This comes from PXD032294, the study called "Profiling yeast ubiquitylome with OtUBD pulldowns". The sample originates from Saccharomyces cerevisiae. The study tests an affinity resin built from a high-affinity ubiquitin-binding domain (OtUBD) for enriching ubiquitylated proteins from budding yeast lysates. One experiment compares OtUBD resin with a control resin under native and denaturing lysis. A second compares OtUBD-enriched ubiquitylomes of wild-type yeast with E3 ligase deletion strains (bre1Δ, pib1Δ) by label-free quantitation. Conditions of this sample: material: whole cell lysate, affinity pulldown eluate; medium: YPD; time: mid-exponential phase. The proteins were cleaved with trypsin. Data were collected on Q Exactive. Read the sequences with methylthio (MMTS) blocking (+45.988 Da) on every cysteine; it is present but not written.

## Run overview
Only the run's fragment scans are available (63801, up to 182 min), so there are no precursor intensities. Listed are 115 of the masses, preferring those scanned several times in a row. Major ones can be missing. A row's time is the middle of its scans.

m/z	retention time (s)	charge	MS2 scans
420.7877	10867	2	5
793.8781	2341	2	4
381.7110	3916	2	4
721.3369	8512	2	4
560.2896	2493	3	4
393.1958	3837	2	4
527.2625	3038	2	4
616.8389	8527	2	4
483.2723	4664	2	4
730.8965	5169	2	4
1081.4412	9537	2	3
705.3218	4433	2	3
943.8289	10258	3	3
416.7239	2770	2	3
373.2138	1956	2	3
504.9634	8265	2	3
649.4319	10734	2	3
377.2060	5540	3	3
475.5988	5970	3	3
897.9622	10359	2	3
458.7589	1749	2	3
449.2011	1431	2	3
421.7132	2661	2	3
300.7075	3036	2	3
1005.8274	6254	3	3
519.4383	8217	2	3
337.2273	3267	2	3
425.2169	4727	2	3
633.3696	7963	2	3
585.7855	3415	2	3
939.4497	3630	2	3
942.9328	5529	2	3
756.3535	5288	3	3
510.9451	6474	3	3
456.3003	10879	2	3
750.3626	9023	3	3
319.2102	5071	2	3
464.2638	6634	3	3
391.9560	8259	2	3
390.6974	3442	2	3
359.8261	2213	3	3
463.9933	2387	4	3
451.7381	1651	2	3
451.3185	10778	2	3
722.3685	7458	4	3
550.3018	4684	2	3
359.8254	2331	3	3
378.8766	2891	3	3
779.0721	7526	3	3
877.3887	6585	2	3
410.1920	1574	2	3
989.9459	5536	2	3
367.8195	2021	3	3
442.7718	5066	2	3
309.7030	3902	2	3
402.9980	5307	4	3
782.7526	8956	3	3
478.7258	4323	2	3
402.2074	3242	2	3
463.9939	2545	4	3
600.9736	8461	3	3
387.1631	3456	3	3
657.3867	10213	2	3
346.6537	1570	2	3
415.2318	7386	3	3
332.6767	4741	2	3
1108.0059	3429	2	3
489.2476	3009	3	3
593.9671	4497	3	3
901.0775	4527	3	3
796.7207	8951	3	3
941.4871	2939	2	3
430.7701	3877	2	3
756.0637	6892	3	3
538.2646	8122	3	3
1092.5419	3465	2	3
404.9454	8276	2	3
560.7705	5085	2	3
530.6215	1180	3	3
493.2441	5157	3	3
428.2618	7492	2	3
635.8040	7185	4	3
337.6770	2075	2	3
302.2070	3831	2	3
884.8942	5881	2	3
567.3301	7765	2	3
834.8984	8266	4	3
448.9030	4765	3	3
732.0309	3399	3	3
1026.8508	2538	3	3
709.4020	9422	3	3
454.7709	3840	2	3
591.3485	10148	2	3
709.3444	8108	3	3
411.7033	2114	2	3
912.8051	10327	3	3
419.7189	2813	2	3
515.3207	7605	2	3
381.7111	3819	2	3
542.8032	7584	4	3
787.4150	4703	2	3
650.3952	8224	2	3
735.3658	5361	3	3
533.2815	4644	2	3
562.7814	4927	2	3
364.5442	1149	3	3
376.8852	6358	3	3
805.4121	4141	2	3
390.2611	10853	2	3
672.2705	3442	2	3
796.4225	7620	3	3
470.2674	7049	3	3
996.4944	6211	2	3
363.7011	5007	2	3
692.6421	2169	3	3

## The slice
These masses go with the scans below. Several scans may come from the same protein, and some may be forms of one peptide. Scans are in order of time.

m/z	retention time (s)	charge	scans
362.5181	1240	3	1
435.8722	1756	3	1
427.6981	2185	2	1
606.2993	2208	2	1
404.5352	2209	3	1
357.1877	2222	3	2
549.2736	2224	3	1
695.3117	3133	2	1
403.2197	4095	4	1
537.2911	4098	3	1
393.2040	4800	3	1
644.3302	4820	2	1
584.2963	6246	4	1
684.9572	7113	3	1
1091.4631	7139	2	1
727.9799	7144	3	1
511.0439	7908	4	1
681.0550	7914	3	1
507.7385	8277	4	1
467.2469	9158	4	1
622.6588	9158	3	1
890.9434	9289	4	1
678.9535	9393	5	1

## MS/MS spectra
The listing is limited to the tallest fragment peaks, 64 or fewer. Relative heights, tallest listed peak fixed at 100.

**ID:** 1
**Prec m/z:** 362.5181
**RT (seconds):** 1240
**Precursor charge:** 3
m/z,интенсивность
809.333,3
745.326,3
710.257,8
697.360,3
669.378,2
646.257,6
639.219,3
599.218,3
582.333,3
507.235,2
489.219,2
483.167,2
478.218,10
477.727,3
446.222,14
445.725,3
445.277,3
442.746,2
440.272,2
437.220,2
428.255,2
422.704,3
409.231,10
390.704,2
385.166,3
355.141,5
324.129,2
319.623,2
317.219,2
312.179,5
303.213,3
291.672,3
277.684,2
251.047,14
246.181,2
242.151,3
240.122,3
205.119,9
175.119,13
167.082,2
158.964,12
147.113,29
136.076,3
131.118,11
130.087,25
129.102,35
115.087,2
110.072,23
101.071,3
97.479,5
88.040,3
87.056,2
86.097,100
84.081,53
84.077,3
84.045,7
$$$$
First choice: LQM[+15.9949]DHQAVK
Estimated confidence: firm, 99%
From: 5'-3' exoribonuclease 1 (XRN1, P22147)
Peak annotations: 84.045 (immonium Q-NH3), 84.081 (immonium K-NH3), 86.097 (immonium L/I), 88.040 (immonium D), 101.071 (immonium Q), 110.072 (immonium H), 129.102 (y1-H2O), 130.087 (y1-NH3), 147.113 (y1), 242.151 (b2), 246.181 (y2), 291.672 (y5^2), 317.219 (y3), 385.166 (b6^2), 390.704 (y7-CH4SO^2), 422.704 (y7^2), 428.255 (y4-NH3), 445.277 (y4), 477.727 (y8-H2O^2), 478.218 (y8-NH3^2), 582.333 (y5), 697.360 (y6)

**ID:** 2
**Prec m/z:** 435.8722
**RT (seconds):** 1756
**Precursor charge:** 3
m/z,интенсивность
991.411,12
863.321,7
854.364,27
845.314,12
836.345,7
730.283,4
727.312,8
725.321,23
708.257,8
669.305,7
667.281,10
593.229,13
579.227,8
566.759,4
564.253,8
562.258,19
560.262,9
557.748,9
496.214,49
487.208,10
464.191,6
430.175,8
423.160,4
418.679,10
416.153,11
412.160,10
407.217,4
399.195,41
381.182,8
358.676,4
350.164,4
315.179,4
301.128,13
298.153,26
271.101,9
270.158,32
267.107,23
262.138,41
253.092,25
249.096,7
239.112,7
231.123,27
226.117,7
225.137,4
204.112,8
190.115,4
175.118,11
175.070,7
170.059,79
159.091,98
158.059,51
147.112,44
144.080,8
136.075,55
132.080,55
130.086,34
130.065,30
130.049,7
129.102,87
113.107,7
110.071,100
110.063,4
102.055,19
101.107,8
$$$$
First choice: WKHEYYHDK
Estimated confidence: firm, 99%
From: 5'-3' exoribonuclease 1 (XRN1, P22147)
Peak annotations: 101.107 (immonium K), 102.055 (immonium E), 110.071 (immonium H), 129.102 (y1-H2O), 130.086 (y1-NH3), 136.075 (immonium Y), 147.112 (y1), 159.091 (immonium W), 239.112 (internal HE-CO), 249.096 (internal HE-H2O), 253.092 (internal HD), 262.138 (y2), 267.107 (internal HE), 298.153 (b2-NH3), 301.128 (internal YH), 315.179 (b2), 381.182 (y3-H2O), 399.195 (y3), 416.153 (internal YHD), 418.679 (y6-H2O^2), 464.191 (internal YYH), 487.208 (y7-H2O^2), 496.214 (y7^2), 560.262 (y8^2), 562.258 (y4), 564.253 (b4-NH3), 593.229 (internal HEYY), 725.321 (y5), 727.312 (b5-NH3), 836.345 (y6-H2O), 854.364 (y6), 991.411 (y7)

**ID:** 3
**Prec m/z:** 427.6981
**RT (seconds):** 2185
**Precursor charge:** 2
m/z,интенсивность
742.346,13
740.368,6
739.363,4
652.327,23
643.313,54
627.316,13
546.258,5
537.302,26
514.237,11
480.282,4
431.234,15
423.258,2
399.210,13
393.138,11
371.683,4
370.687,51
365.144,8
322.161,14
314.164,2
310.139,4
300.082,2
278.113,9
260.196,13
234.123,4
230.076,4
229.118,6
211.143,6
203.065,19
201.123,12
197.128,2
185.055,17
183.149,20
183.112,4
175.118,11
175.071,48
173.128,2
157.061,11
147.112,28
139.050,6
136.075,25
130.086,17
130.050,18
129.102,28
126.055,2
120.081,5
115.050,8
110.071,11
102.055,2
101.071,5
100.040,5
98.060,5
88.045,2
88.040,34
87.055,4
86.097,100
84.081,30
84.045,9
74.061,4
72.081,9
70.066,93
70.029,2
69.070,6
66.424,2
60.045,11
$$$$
First choice: DSDGGYIK
Estimated confidence: firm, 99%
From: 5'-3' exoribonuclease 1 (XRN1, P22147)
Peak annotations: 60.045 (immonium S), 84.081 (immonium K-NH3), 86.097 (immonium L/I), 88.040 (a1), 129.102 (y1-H2O), 130.086 (y1-NH3), 136.075 (immonium Y), 147.112 (y1), 175.071 (a2), 185.055 (b2-H2O), 203.065 (b2), 230.076 (internal DGG), 260.196 (y2), 278.113 (internal GGY), 300.082 (b3-H2O), 393.138 (internal DGGY), 423.258 (y3), 480.282 (y4), 537.302 (y5), 652.327 (y6), 739.363 (y7)
Probable second peptide in the scan: IDLDSHR (2+), giving 175.118 (y1), 229.118 (b2), 399.210 (y3), 514.237 (y4), 627.316 (y5), 742.346 (y6)

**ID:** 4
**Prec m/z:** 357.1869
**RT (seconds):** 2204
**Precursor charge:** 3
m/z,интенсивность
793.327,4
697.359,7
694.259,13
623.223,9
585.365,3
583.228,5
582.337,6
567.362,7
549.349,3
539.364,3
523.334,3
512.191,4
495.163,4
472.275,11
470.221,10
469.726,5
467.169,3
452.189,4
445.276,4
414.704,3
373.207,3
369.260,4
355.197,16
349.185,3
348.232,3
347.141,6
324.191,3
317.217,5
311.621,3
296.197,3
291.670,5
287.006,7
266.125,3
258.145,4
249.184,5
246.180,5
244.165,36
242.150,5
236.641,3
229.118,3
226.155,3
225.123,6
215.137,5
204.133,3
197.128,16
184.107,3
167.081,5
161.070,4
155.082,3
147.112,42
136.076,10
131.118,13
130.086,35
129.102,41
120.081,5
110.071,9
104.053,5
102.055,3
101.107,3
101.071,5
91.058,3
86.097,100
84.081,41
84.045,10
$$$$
Against scan 1, this peptide measures about 15.99 Da lighter. Recurring here: scan 1's b2, y1, y2, y3, y4, y5, y5^2 and y6. Shifted by that mass, divided by the ion's charge: that scan's y7^2 to 414.704.
First choice: LQMDHQAVK
Estimated confidence: firm, 99%
From: 5'-3' exoribonuclease 1 (XRN1, P22147)
Peak annotations: 84.045 (immonium Q-NH3), 84.081 (immonium K-NH3), 86.097 (immonium L/I), 101.071 (immonium Q), 101.107 (immonium K), 104.053 (immonium M), 110.071 (immonium H), 129.102 (y1-H2O), 130.086 (y1-NH3), 147.112 (y1), 225.123 (b2-NH3), 242.150 (b2), 246.180 (y2), 266.125 (internal HQ), 291.670 (y5^2), 317.217 (y3), 349.185 (y6^2), 414.704 (y7^2), 445.276 (y4), 452.189 (internal DHQA), 469.726 (y8-H2O^2), 470.221 (y8-NH3^2), 512.191 (internal QMDH), 582.337 (y5), 697.359 (y6)

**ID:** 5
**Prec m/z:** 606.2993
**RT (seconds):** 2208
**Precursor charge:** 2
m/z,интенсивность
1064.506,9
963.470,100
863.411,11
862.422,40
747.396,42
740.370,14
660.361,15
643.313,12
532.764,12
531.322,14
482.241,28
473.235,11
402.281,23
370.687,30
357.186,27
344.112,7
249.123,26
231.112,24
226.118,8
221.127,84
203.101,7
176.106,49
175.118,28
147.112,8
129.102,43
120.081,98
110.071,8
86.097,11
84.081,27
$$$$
First choice: FTTDSEEKVR
Estimated confidence: firm, 99%
From: 5'-3' exoribonuclease 1 (XRN1, P22147)
Peak annotations: 84.081 (immonium K-NH3), 120.081 (immonium F), 175.118 (y1), 203.101 (internal TT), 221.127 (a2), 231.112 (b2-H2O), 249.123 (b2), 402.281 (y3), 473.235 (y8-H2O^2), 482.241 (y8^2), 531.322 (y4), 532.764 (y9^2), 660.361 (y5), 747.396 (y6), 862.422 (y7), 963.470 (y8)

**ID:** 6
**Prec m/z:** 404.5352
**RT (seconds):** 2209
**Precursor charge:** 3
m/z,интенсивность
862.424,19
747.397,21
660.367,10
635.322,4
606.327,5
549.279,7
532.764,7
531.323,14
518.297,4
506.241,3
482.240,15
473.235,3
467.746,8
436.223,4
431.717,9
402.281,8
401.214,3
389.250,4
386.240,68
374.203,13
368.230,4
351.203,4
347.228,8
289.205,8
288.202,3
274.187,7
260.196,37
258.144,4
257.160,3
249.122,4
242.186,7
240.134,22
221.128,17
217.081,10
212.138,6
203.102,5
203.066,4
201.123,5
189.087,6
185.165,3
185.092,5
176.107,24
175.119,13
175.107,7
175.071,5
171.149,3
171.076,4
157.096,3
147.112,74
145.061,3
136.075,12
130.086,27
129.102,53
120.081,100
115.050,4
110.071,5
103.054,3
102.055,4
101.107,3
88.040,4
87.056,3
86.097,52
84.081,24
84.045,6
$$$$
The same neutral mass as scan 5, at another charge and at about the same time. Recurring here: that scan's y1, y3, y4, y5, y6, y7, y8^2 and y9^2.
First choice: FTTDSEEKVR
Estimated confidence: firm, 99%
From: 5'-3' exoribonuclease 1 (XRN1, P22147)
Peak annotations: 84.045 (immonium E-H2O), 84.081 (immonium K-NH3), 88.040 (immonium D), 101.107 (immonium K), 102.055 (immonium E), 120.081 (immonium F), 175.119 (y1), 221.128 (a2), 249.122 (b2), 257.160 (y2-NH3), 274.187 (y2), 374.203 (y6^2), 402.281 (y3), 431.717 (y7^2), 473.235 (y8-H2O^2), 482.240 (y8^2), 531.323 (y4), 532.764 (y9^2), 660.367 (y5), 747.397 (y6), 862.424 (y7)

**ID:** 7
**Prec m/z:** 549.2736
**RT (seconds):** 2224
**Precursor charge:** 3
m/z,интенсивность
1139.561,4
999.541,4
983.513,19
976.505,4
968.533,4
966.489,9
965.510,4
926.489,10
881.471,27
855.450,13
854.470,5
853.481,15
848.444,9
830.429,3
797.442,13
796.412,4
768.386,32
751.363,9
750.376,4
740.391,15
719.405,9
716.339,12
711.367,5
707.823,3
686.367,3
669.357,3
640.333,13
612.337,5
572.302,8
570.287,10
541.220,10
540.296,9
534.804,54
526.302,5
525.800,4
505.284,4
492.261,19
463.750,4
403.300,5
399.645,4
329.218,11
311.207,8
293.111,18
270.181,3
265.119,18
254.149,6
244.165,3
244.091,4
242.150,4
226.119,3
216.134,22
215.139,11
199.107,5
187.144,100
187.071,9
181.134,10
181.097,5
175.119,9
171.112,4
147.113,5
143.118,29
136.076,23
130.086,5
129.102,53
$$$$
First choice: TIYEYQESNDKKK
Estimated confidence: firm, 99%
From: 5'-3' exoribonuclease 1 (XRN1, P22147)
Peak annotations: 129.102 (y1-H2O), 130.086 (y1-NH3), 136.076 (immonium Y), 147.113 (y1), 187.144 (a2), 215.139 (b2), 403.300 (y3), 570.287 (y9^2), 707.823 (y11-NH3^2), 716.339 (y11^2), 719.405 (y6), 830.429 (y7-H2O), 848.444 (y7), 976.505 (y8), 1139.561 (y9)

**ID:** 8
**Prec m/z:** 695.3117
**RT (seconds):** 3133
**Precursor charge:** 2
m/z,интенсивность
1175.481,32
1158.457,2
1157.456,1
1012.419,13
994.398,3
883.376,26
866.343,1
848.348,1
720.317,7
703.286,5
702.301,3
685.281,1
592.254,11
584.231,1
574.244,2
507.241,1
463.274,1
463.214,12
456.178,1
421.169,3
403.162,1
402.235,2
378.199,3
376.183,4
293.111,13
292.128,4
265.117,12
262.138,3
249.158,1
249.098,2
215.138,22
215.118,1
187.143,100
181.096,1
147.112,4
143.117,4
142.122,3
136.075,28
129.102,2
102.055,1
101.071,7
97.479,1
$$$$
Against scan 7, this peptide measures about 256.19 Da lighter. The peaks in common include scan 7's b2 and y1. Shifted by that mass: that scan's y6 to 463.214 (y4 here), y7 to 592.254 (y5 here), y8 to 720.317 (y6 here), y9 to 883.376 (y7 here).
First choice: TIYEYQESNDK
Estimated confidence: firm, 99%
From: 5'-3' exoribonuclease 1 (XRN1, P22147)
Peak annotations: 101.071 (immonium Q), 102.055 (immonium E), 129.102 (y1-H2O), 136.075 (immonium Y), 147.112 (y1), 187.143 (a2), 215.138 (b2), 262.138 (y2), 265.117 (internal YE-CO), 292.128 (internal YQ), 293.111 (internal YE), 376.183 (y3), 378.199 (b3), 403.162 (internal EYQ-H2O), 421.169 (internal EYQ), 456.178 (internal YEY), 463.214 (y4), 507.241 (b4), 574.244 (y5-H2O), 584.231 (internal YEYQ), 592.254 (y5), 702.301 (y6-H2O), 703.286 (y6-NH3), 720.317 (y6), 866.343 (y7-NH3), 883.376 (y7), 994.398 (y8-H2O), 1012.419 (y8), 1157.456 (y9-H2O), 1158.457 (y9-NH3), 1175.481 (y9)

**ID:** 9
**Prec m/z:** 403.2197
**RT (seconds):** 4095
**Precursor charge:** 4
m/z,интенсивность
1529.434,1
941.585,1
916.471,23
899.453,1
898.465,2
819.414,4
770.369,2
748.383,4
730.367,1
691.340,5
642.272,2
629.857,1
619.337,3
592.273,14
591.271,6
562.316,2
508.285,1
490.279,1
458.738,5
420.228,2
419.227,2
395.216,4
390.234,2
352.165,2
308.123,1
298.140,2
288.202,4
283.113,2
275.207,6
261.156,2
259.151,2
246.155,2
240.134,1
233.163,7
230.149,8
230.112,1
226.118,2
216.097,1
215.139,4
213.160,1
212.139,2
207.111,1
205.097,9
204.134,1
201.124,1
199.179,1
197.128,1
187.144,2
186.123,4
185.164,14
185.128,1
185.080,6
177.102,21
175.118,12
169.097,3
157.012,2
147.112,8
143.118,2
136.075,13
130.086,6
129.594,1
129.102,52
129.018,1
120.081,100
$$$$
First choice: FGFITKPAETQDKK
Estimated confidence: firm, 99%
From: 5'-3' exoribonuclease 1 (XRN1, P22147)
Peak annotations: 120.081 (immonium F), 129.102 (y1-H2O), 129.594 (y2-NH3^2), 130.086 (y1-NH3), 147.112 (y1), 169.097 (internal PA), 177.102 (a2), 187.144 (internal IT-CO), 197.128 (internal IT-H2O), 205.097 (b2), 212.139 (internal TK-H2O), 215.139 (internal IT), 230.112 (internal TQ), 230.149 (internal TK), 275.207 (y2), 298.140 (internal PAE), 352.165 (b3), 390.234 (y3), 419.227 (internal GFIT), 458.738 (y8^2), 619.337 (y5), 629.857 (y11^2), 642.272 (internal PAETQD), 730.367 (y6-H2O), 748.383 (y6), 819.414 (y7), 898.465 (y8-H2O), 899.453 (y8-NH3), 916.471 (y8)

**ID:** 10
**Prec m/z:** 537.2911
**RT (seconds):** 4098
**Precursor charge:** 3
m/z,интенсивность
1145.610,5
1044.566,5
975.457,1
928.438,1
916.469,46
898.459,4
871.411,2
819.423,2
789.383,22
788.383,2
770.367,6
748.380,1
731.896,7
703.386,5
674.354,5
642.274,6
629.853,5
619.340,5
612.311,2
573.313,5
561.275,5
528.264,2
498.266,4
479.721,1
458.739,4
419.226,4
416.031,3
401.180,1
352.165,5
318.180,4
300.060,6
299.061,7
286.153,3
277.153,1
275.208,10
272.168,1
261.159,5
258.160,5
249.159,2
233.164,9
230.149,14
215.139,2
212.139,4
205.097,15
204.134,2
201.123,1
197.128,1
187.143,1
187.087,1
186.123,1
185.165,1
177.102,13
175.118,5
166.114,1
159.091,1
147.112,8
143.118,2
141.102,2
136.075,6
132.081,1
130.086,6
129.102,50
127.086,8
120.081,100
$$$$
The same neutral mass as scan 9, in a different charge state and at about the same time. The peaks in common include that scan's y1, y2, y5, y6, y7, y8, y8^2 and y11^2.
First choice: FGFITKPAETQDKK
Estimated confidence: firm, 99%
From: 5'-3' exoribonuclease 1 (XRN1, P22147)
Peak annotations: 120.081 (immonium F), 129.102 (y1-H2O), 130.086 (y1-NH3), 147.112 (y1), 177.102 (a2), 187.087 (b2-H2O), 187.143 (internal IT-CO), 197.128 (internal IT-H2O), 205.097 (b2), 212.139 (internal TK-H2O), 215.139 (internal IT), 230.149 (internal TK), 233.164 (internal FI-CO), 261.159 (internal FI), 275.208 (y2), 318.180 (internal GFI), 352.165 (b3), 419.226 (internal GFIT), 458.739 (y8^2), 573.313 (y10^2), 619.340 (y5), 629.853 (y11^2), 642.274 (internal PAETQD), 703.386 (y12^2), 731.896 (y13^2), 748.380 (y6), 819.423 (y7), 898.459 (y8-H2O), 916.469 (y8), 1044.566 (y9), 1145.610 (y10)

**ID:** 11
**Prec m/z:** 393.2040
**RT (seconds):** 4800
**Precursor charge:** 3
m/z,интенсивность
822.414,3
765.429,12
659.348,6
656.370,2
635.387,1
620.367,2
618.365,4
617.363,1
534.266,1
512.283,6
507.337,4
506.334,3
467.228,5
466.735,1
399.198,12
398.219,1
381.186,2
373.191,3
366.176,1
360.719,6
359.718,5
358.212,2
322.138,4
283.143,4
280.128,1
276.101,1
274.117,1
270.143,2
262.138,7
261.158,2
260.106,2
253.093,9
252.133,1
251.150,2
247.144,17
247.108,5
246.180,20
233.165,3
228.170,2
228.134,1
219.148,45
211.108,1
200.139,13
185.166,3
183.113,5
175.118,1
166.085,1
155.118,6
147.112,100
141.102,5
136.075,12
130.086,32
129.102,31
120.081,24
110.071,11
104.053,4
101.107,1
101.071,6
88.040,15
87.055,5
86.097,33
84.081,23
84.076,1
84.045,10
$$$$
First choice: NLQYFIHDK
Estimated confidence: firm, 99%
From: 5'-3' exoribonuclease 1 (XRN1, P22147)
Peak annotations: 84.045 (immonium Q-NH3), 84.081 (immonium K-NH3), 86.097 (immonium L/I), 87.055 (a1), 88.040 (immonium D), 101.071 (immonium Q), 101.107 (immonium K), 110.071 (immonium H), 120.081 (immonium F), 129.102 (y1-H2O), 130.086 (y1-NH3), 136.075 (immonium Y), 147.112 (y1), 200.139 (a2), 211.108 (b2-NH3), 228.134 (b2), 233.165 (internal FI-CO), 251.150 (internal IH), 253.093 (internal HD), 261.158 (internal FI), 262.138 (y2), 366.176 (internal IHD), 381.186 (y3-H2O), 398.219 (internal FIH), 399.198 (y3), 466.735 (y7-H2O^2), 467.228 (y7-NH3^2), 512.283 (y4), 659.348 (y5), 822.414 (y6)

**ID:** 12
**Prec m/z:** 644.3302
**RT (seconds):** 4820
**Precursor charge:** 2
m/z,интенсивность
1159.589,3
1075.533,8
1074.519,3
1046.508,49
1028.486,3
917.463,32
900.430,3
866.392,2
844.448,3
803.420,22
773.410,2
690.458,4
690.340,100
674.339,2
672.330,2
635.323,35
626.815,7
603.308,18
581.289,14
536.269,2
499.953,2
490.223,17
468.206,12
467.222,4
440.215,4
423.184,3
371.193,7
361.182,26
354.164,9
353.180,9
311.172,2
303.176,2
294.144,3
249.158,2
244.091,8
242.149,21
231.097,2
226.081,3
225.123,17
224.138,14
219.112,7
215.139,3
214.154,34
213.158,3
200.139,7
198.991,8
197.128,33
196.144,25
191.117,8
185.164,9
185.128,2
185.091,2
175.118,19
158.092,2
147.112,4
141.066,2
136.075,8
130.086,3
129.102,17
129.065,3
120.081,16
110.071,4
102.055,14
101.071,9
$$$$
First choice: QLENISLEGER
Estimated confidence: firm, 99%
From: 5'-3' exoribonuclease 1 (XRN1, P22147)
Peak annotations: 101.071 (a1), 102.055 (immonium E), 158.092 (y1-NH3), 175.118 (y1), 214.154 (a2), 224.138 (b2-H2O), 225.123 (b2-NH3), 226.081 (internal EN-H2O), 242.149 (b2), 244.091 (internal EN), 353.180 (b3-H2O), 354.164 (b3-NH3), 361.182 (y3), 371.193 (b3), 467.222 (b4-H2O), 468.206 (b4-NH3), 490.223 (y4), 581.289 (b5-NH3), 603.308 (y5), 635.323 (p-H2O^2), 672.330 (y6-H2O), 690.340 (y6), 803.420 (y7), 900.430 (y8-NH3), 917.463 (y8), 1028.486 (y9-H2O), 1046.508 (y9), 1159.589 (y10)

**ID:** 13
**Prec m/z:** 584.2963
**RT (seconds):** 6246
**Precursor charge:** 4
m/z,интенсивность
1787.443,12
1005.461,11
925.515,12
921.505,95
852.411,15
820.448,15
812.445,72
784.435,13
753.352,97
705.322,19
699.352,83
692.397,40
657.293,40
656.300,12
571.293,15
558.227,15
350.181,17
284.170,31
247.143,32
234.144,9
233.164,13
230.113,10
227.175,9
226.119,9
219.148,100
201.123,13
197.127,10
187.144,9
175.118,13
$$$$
First choice: WREVQIIFSGHEVPGEGEHK
Estimated confidence: good, 90%
From: 5'-3' exoribonuclease 1 (XRN1, P22147)
Peak annotations: 197.127 (internal VP), 227.175 (internal II), 284.170 (y2), 350.181 (b5^2), 571.293 (b4), 656.300 (y6), 699.352 (b5), 705.322 (y13^2), 753.352 (y7), 812.445 (b6), 852.411 (y8), 925.515 (b7)

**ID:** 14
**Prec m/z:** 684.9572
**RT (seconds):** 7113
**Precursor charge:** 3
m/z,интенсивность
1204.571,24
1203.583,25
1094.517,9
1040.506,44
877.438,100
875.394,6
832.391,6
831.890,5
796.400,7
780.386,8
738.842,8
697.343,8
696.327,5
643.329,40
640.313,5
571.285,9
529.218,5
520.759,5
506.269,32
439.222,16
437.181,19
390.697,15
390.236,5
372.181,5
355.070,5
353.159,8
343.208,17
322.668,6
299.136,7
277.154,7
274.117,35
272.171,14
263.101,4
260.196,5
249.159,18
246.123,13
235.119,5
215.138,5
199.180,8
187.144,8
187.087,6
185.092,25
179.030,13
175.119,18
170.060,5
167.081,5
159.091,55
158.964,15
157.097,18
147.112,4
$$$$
First choice: GCPSWSWYYPHHYAPR
Estimated confidence: firm, 99%
From: 5'-3' exoribonuclease 1 (XRN1, P22147)
Peak annotations: 157.097 (internal PS-CO), 159.091 (immonium W), 167.081 (internal PS-H2O), 175.119 (y1), 179.030 (a2), 185.092 (internal PS), 235.119 (internal PH), 246.123 (internal SW-CO), 272.171 (y2), 274.117 (internal SW), 343.208 (y3), 390.697 (y6^2), 437.181 (internal SWY), 439.222 (y7^2), 506.269 (y4), 520.759 (y8^2), 643.329 (y5), 738.842 (y11^2), 780.386 (y6), 831.890 (y12^2), 832.391 (y12^2 13C), 875.394 (y13^2), 877.438 (y7), 1040.506 (y8), 1203.583 (y9)

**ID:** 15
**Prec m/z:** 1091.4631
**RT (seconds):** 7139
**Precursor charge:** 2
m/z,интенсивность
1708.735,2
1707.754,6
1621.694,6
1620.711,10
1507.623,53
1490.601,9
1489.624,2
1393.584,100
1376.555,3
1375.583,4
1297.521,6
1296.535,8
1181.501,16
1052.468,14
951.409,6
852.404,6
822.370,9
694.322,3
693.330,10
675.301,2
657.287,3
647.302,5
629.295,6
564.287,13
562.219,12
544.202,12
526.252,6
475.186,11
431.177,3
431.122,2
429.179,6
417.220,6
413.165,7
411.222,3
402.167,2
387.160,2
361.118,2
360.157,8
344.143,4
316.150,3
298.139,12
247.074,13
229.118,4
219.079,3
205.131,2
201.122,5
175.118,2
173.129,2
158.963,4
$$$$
First choice: MDLDSINPDETEEEFQNR
Estimated confidence: firm, 99%
From: 5'-3' exoribonuclease 1 (XRN1, P22147)
Peak annotations: 173.129 (internal SI-CO), 175.118 (y1), 201.122 (internal SI), 219.079 (a2), 229.118 (internal DL), 247.074 (b2), 298.139 (internal LDS-H2O), 316.150 (internal LDS), 344.143 (internal DLD), 360.157 (b3), 417.220 (y3), 431.177 (internal DLDS), 475.186 (b4), 544.202 (b5-H2O), 562.219 (b5), 564.287 (y4), 647.302 (a6), 657.287 (b6-H2O), 675.301 (b6), 693.330 (y5), 822.370 (y6), 951.409 (y7), 1052.468 (y8), 1181.501 (y9), 1296.535 (y10), 1375.583 (y11-H2O), 1376.555 (y11-NH3), 1393.584 (y11), 1490.601 (y12-NH3), 1507.623 (y12), 1620.711 (y13), 1707.754 (y14)

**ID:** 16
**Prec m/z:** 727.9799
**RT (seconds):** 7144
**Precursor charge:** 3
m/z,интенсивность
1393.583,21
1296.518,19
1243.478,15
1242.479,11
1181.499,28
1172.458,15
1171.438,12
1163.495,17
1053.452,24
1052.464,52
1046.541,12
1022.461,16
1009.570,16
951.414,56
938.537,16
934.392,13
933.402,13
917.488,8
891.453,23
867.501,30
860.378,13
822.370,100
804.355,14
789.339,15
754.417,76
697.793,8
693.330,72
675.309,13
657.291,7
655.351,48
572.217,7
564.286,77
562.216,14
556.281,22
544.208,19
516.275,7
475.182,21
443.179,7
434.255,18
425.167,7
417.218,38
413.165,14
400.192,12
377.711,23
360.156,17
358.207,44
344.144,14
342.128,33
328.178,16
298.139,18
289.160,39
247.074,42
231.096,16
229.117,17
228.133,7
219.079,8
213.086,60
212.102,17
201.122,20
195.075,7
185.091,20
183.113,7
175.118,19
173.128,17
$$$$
Same neutral mass as scan 15, at another charge and at about the same time. The peaks in common include scan 15's y4, y5, y6, y7, y8, y9, y10 and y11.
First choice: MDLDSINPDETEEEFQNR
Estimated confidence: firm, 99%
From: 5'-3' exoribonuclease 1 (XRN1, P22147)
Peak annotations: 173.128 (internal SI-CO), 175.118 (y1), 183.113 (internal SI-H2O), 185.091 (internal PD-CO), 201.122 (internal SI), 212.102 (internal NP), 213.086 (internal PD), 219.079 (a2), 228.133 (internal IN), 229.117 (internal DL), 231.096 (internal ET), 247.074 (b2), 289.160 (y2), 342.128 (internal PDE), 344.144 (internal DLD), 360.156 (b3), 400.192 (y3-NH3), 417.218 (y3), 443.179 (internal PDET), 475.182 (b4), 544.208 (b5-H2O), 562.216 (b5), 564.286 (y4), 572.217 (internal PDETE), 657.291 (b6-H2O), 693.330 (y5), 789.339 (b7), 804.355 (y6-H2O), 822.370 (y6), 933.402 (y7-H2O), 934.392 (y7-NH3), 951.414 (y7), 1052.464 (y8), 1163.495 (y9-H2O), 1181.499 (y9), 1296.518 (y10), 1393.583 (y11)
Probable second peptide in the scan: RGDNIVVLAACYNNDGTPNK (3+), giving 358.207 (y3), 516.275 (y5), 556.281 (b5), 655.351 (b6), 754.417 (b7), 867.501 (b8), 938.537 (b9), 1009.570 (b10), 1171.438 (y10), 1242.479 (y11)

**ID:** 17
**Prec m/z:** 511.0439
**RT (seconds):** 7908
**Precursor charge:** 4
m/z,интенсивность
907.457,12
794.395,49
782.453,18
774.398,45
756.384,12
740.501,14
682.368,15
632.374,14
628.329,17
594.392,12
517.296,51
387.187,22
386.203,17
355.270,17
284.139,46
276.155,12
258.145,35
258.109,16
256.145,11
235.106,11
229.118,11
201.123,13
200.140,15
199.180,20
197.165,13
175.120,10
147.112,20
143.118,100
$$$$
First choice: KLIGSIKPWLMEQLQEK
Estimated confidence: good, 90%
From: 5'-3' exoribonuclease 1 (XRN1, P22147)
Peak annotations: 147.112 (y1), 201.123 (internal SI), 256.145 (internal PW-CO), 258.109 (internal EQ), 258.145 (y2-H2O), 276.155 (y2), 284.139 (internal PW), 355.270 (b3), 386.203 (y3-H2O), 387.187 (y3-NH3), 517.296 (y4), 594.392 (b6-H2O), 628.329 (y5-NH3), 740.501 (b7), 756.384 (y6-H2O), 774.398 (y6)

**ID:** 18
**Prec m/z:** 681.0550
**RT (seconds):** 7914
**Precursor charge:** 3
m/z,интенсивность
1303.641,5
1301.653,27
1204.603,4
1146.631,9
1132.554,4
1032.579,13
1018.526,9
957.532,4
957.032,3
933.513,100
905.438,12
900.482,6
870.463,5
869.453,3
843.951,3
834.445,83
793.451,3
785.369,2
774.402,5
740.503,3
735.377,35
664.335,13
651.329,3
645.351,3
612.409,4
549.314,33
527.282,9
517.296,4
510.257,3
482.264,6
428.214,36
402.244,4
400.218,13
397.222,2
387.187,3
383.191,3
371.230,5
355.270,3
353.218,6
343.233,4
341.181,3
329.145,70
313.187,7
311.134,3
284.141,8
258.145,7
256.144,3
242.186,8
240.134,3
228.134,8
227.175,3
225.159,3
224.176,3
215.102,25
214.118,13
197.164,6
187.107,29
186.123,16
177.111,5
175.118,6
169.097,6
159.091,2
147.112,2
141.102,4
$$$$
The same neutral mass as scan 17, in a different charge state and at about the same time. Recurring here: that scan's b3, b7, y1, y4 and y6.
First choice: KLIGSIKPWLMEQLQEK
Estimated confidence: firm, 99%
From: 5'-3' exoribonuclease 1 (XRN1, P22147)
Peak annotations: 147.112 (y1), 159.091 (immonium W), 224.176 (b2-H2O), 225.159 (b2-NH3), 242.186 (b2), 258.145 (y2-H2O), 355.270 (b3), 387.187 (y3-NH3), 517.296 (y4), 612.409 (b6), 645.351 (y5), 651.329 (y10^2), 740.503 (b7), 774.402 (y6), 843.951 (y14^2), 900.482 (y15^2), 905.438 (y7), 957.032 (y16^2), 957.532 (y16^2 13C), 1018.526 (y8), 1204.603 (y9), 1301.653 (y10)

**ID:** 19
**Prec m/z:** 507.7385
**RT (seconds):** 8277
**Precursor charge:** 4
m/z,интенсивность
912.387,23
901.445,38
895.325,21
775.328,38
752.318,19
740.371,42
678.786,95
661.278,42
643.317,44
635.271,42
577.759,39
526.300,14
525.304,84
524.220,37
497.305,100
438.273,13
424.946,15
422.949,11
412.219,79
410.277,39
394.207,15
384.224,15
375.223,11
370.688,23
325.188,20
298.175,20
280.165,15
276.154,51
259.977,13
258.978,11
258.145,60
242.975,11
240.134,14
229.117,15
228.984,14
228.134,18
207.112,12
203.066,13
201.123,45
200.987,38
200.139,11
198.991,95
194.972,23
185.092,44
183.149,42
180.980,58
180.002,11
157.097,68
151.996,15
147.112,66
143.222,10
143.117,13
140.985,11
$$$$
First choice: SPLGGIFSDIEHNHCVEK
Estimated confidence: firm, 99%
From: 5'-3' exoribonuclease 1 (XRN1, P22147)
Peak annotations: 147.112 (y1), 157.097 (a2), 185.092 (b2), 201.123 (internal DI-CO), 203.066 (internal SD), 228.134 (internal LGG), 229.117 (internal DI), 258.145 (y2-H2O), 276.154 (y2), 280.165 (b3-H2O), 298.175 (b3), 325.188 (internal PLGG), 375.223 (y3), 384.224 (a5), 394.207 (b5-H2O), 412.219 (b5), 438.273 (internal PLGGI), 497.305 (a6), 524.220 (y4), 525.304 (b6), 577.759 (y9^2), 635.271 (y10^2), 661.278 (y5), 678.786 (y11^2), 752.318 (y12^2), 775.328 (y6), 912.387 (y7)

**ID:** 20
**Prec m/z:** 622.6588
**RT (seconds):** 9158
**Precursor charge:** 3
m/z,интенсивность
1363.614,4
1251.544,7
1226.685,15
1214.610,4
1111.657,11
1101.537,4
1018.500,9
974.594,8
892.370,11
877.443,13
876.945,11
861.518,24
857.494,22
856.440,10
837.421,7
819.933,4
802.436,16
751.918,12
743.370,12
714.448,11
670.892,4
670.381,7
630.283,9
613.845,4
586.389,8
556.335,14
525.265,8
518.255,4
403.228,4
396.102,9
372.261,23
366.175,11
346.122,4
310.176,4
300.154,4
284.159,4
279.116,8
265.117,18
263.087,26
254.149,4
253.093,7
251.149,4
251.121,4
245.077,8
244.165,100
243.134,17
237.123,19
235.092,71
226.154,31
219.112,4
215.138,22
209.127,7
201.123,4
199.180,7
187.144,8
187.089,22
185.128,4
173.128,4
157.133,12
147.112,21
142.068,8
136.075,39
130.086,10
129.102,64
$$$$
First choice: ICTYIDHLFQTIKPK
Estimated confidence: firm, 99%
From: 5'-3' exoribonuclease 1 (XRN1, P22147)
Peak annotations: 129.102 (y1-H2O), 130.086 (y1-NH3), 136.075 (immonium Y), 147.112 (y1), 187.144 (internal TI-CO), 215.138 (internal TI), 226.154 (y2-H2O), 235.092 (a2), 237.123 (internal TY-CO), 244.165 (y2), 245.077 (b2-H2O), 251.149 (internal HL), 253.093 (internal DH), 263.087 (b2), 265.117 (internal TY), 346.122 (b3-H2O), 366.175 (internal IDH), 372.261 (y3), 556.335 (y9^2), 586.389 (y5), 613.845 (y10^2), 670.381 (y11^2), 714.448 (y6), 751.918 (y12^2), 802.436 (y13^2), 861.518 (y7), 876.945 (y14^2), 877.443 (y14^2 13C), 892.370 (b7), 974.594 (y8), 1111.657 (y9), 1226.685 (y10), 1363.614 (b11-H2O)

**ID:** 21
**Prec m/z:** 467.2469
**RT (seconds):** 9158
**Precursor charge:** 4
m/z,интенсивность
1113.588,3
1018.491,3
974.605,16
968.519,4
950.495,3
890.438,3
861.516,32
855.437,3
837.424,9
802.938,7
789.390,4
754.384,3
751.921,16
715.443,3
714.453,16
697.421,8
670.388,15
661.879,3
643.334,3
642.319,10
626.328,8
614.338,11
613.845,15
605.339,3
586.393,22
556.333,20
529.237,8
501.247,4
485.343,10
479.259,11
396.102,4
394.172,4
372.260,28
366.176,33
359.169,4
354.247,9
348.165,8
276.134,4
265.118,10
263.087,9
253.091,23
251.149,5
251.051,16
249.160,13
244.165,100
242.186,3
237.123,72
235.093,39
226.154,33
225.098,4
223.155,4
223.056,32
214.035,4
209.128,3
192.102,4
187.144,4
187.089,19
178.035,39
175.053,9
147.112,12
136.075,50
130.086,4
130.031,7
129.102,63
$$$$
Same neutral mass as scan 20, at another charge and at about the same time. Recurring here: that scan's y5, y6, y7, y8, y9^2, y10^2, y11^2 and y12^2.
First choice: ICTYIDHLFQTIKPK
Estimated confidence: firm, 99%
From: 5'-3' exoribonuclease 1 (XRN1, P22147)
Peak annotations: 129.102 (y1-H2O), 130.086 (y1-NH3), 136.075 (immonium Y), 147.112 (y1), 223.056 (internal CT-CO), 223.155 (internal HL-CO), 225.098 (internal DH-CO), 226.154 (y2-H2O), 235.093 (a2), 237.123 (internal TY-CO), 242.186 (internal IK), 244.165 (y2), 251.051 (internal CT), 251.149 (internal HL), 253.091 (internal DH), 263.087 (b2), 265.118 (internal TY), 276.134 (internal FQ), 354.247 (y3-H2O), 366.176 (internal IDH), 372.260 (y3), 479.259 (internal IDHL), 485.343 (y4), 529.237 (internal YIDH), 556.333 (y9^2), 586.393 (y5), 605.339 (y10-NH3^2), 613.845 (y10^2), 661.879 (y11-NH3^2), 670.388 (y11^2), 697.421 (y6-NH3), 714.453 (y6), 751.921 (y12^2), 861.516 (y7), 974.605 (y8)

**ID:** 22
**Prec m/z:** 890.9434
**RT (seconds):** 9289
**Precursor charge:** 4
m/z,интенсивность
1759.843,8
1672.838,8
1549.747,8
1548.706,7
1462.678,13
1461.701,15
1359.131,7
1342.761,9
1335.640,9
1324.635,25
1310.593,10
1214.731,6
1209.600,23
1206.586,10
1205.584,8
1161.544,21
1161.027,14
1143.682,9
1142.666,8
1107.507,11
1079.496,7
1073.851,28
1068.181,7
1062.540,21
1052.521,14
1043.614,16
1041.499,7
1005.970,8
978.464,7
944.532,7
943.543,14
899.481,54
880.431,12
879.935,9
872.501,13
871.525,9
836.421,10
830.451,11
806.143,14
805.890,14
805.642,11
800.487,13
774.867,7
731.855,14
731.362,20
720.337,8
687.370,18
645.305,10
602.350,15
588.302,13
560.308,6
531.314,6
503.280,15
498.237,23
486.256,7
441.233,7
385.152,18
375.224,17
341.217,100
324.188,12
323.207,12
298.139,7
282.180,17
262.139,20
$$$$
First choice: NLIPPAFRPLM[+15.9949]YDEQSPIHDFYPAEVQLDK as its M+1 isotope
Estimated confidence: good, 85%
From: 5'-3' exoribonuclease 1 (XRN1, P22147)
Peak annotations: 262.139 (y2), 298.139 (internal PAE), 323.207 (b3-H2O), 324.188 (b3-NH3), 341.217 (b3), 375.224 (y3), 441.233 (y8-H2O^2), 486.256 (y4-NH3), 503.280 (y4), 602.350 (y5), 805.642 (y27^4), 805.890 (y27^4 13C), 806.143 (y27^4 13C2), 836.421 (y14^2), 879.935 (y15^2), 880.431 (y15^2 13C), 899.481 (y8), 1041.499 (y26^3), 1062.540 (y9), 1073.851 (y27^3), 1209.600 (y10), 1324.635 (y11), 1461.701 (y12)

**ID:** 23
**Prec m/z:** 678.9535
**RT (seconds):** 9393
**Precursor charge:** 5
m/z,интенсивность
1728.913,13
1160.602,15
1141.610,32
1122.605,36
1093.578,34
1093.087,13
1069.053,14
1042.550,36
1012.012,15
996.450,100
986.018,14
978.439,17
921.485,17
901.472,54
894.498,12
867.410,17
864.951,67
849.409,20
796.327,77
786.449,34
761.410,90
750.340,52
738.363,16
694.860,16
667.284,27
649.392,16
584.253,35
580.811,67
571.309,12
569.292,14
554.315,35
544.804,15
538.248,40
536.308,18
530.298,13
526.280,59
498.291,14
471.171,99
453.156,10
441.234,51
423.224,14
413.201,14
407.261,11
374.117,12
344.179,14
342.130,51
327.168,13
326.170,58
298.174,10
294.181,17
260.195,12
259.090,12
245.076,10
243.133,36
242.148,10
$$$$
First choice: LSPDLPDEEIPTLELPKDLDMKDHLEFLK
Estimated confidence: firm, 99%
From: 5'-3' exoribonuclease 1 (XRN1, P22147)
Peak annotations: 243.133 (internal EI), 245.076 (internal DE), 259.090 (internal EE), 260.195 (y2), 298.174 (b3), 326.170 (internal PDL), 342.130 (internal PDE), 344.179 (internal TLE), 374.117 (internal DEE), 407.261 (y3), 413.201 (b4), 423.224 (internal PDLP), 441.234 (internal EIPT), 471.171 (internal PDEE), 498.291 (a5), 526.280 (b5), 536.308 (y4), 538.248 (internal PDLPD), 554.315 (internal PTLEL), 569.292 (internal PKDLD), 580.811 (y9^2), 584.253 (internal PDEEI), 649.392 (y5), 694.860 (y11^2), 738.363 (b7), 761.410 (y19^3), 786.449 (y6), 849.409 (b8-H2O), 864.951 (y14^2), 867.410 (b8), 901.472 (y7), 921.485 (y15^2), 978.439 (b9-H2O), 986.018 (y16^2), 996.450 (b9), 1042.550 (y17^2), 1093.087 (y18^2), 1141.610 (y19^2), 1160.602 (y9), 1728.913 (y14)

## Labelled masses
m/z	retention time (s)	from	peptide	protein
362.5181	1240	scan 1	LQM[+15.9949]DHQAVK	XRN1
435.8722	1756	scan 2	WKHEYYHDK	XRN1
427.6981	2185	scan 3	DSDGGYIK	XRN1
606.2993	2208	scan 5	FTTDSEEKVR	XRN1
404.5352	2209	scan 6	FTTDSEEKVR	XRN1
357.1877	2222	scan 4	LQMDHQAVK	XRN1
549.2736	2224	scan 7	TIYEYQESNDKKK	XRN1
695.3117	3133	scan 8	TIYEYQESNDK	XRN1
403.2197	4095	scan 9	FGFITKPAETQDKK	XRN1
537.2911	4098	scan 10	FGFITKPAETQDKK	XRN1
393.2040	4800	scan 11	NLQYFIHDK	XRN1
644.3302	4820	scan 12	QLENISLEGER	XRN1
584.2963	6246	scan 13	WREVQIIFSGHEVPGEGEHK	XRN1
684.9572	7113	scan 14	GCPSWSWYYPHHYAPR	XRN1
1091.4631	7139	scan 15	MDLDSINPDETEEEFQNR	XRN1
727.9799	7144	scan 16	MDLDSINPDETEEEFQNR	XRN1
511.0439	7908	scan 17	KLIGSIKPWLMEQLQEK	XRN1
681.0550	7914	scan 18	KLIGSIKPWLMEQLQEK	XRN1
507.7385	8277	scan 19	SPLGGIFSDIEHNHCVEK	XRN1
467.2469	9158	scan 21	ICTYIDHLFQTIKPK	XRN1
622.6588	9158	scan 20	ICTYIDHLFQTIKPK	XRN1
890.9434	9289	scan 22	NLIPPAFRPLM[+15.9949]YDEQSPIHDFYPAEVQLDK as its M+1 isotope	XRN1
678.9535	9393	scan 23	LSPDLPDEEIPTLELPKDLDMKDHLEFLK	XRN1

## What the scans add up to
- Scans 1, 2, 3, 4, 5, 6, 7, 8, 9, 10, 11, 12, 13, 14, 15, 16, 17, 18, 19, 20, 21, 22 and 23: 17 peptides of 5'-3' exoribonuclease 1 (XRN1, P22147). These scans cover residues 64-78, 146-154, 161-180, 363-373, 389-434, 457-474, 511-519, 522-531, 551-566, 602-631, 691-708, 814-840, 879-886 and 972-980 of its 1528 residues.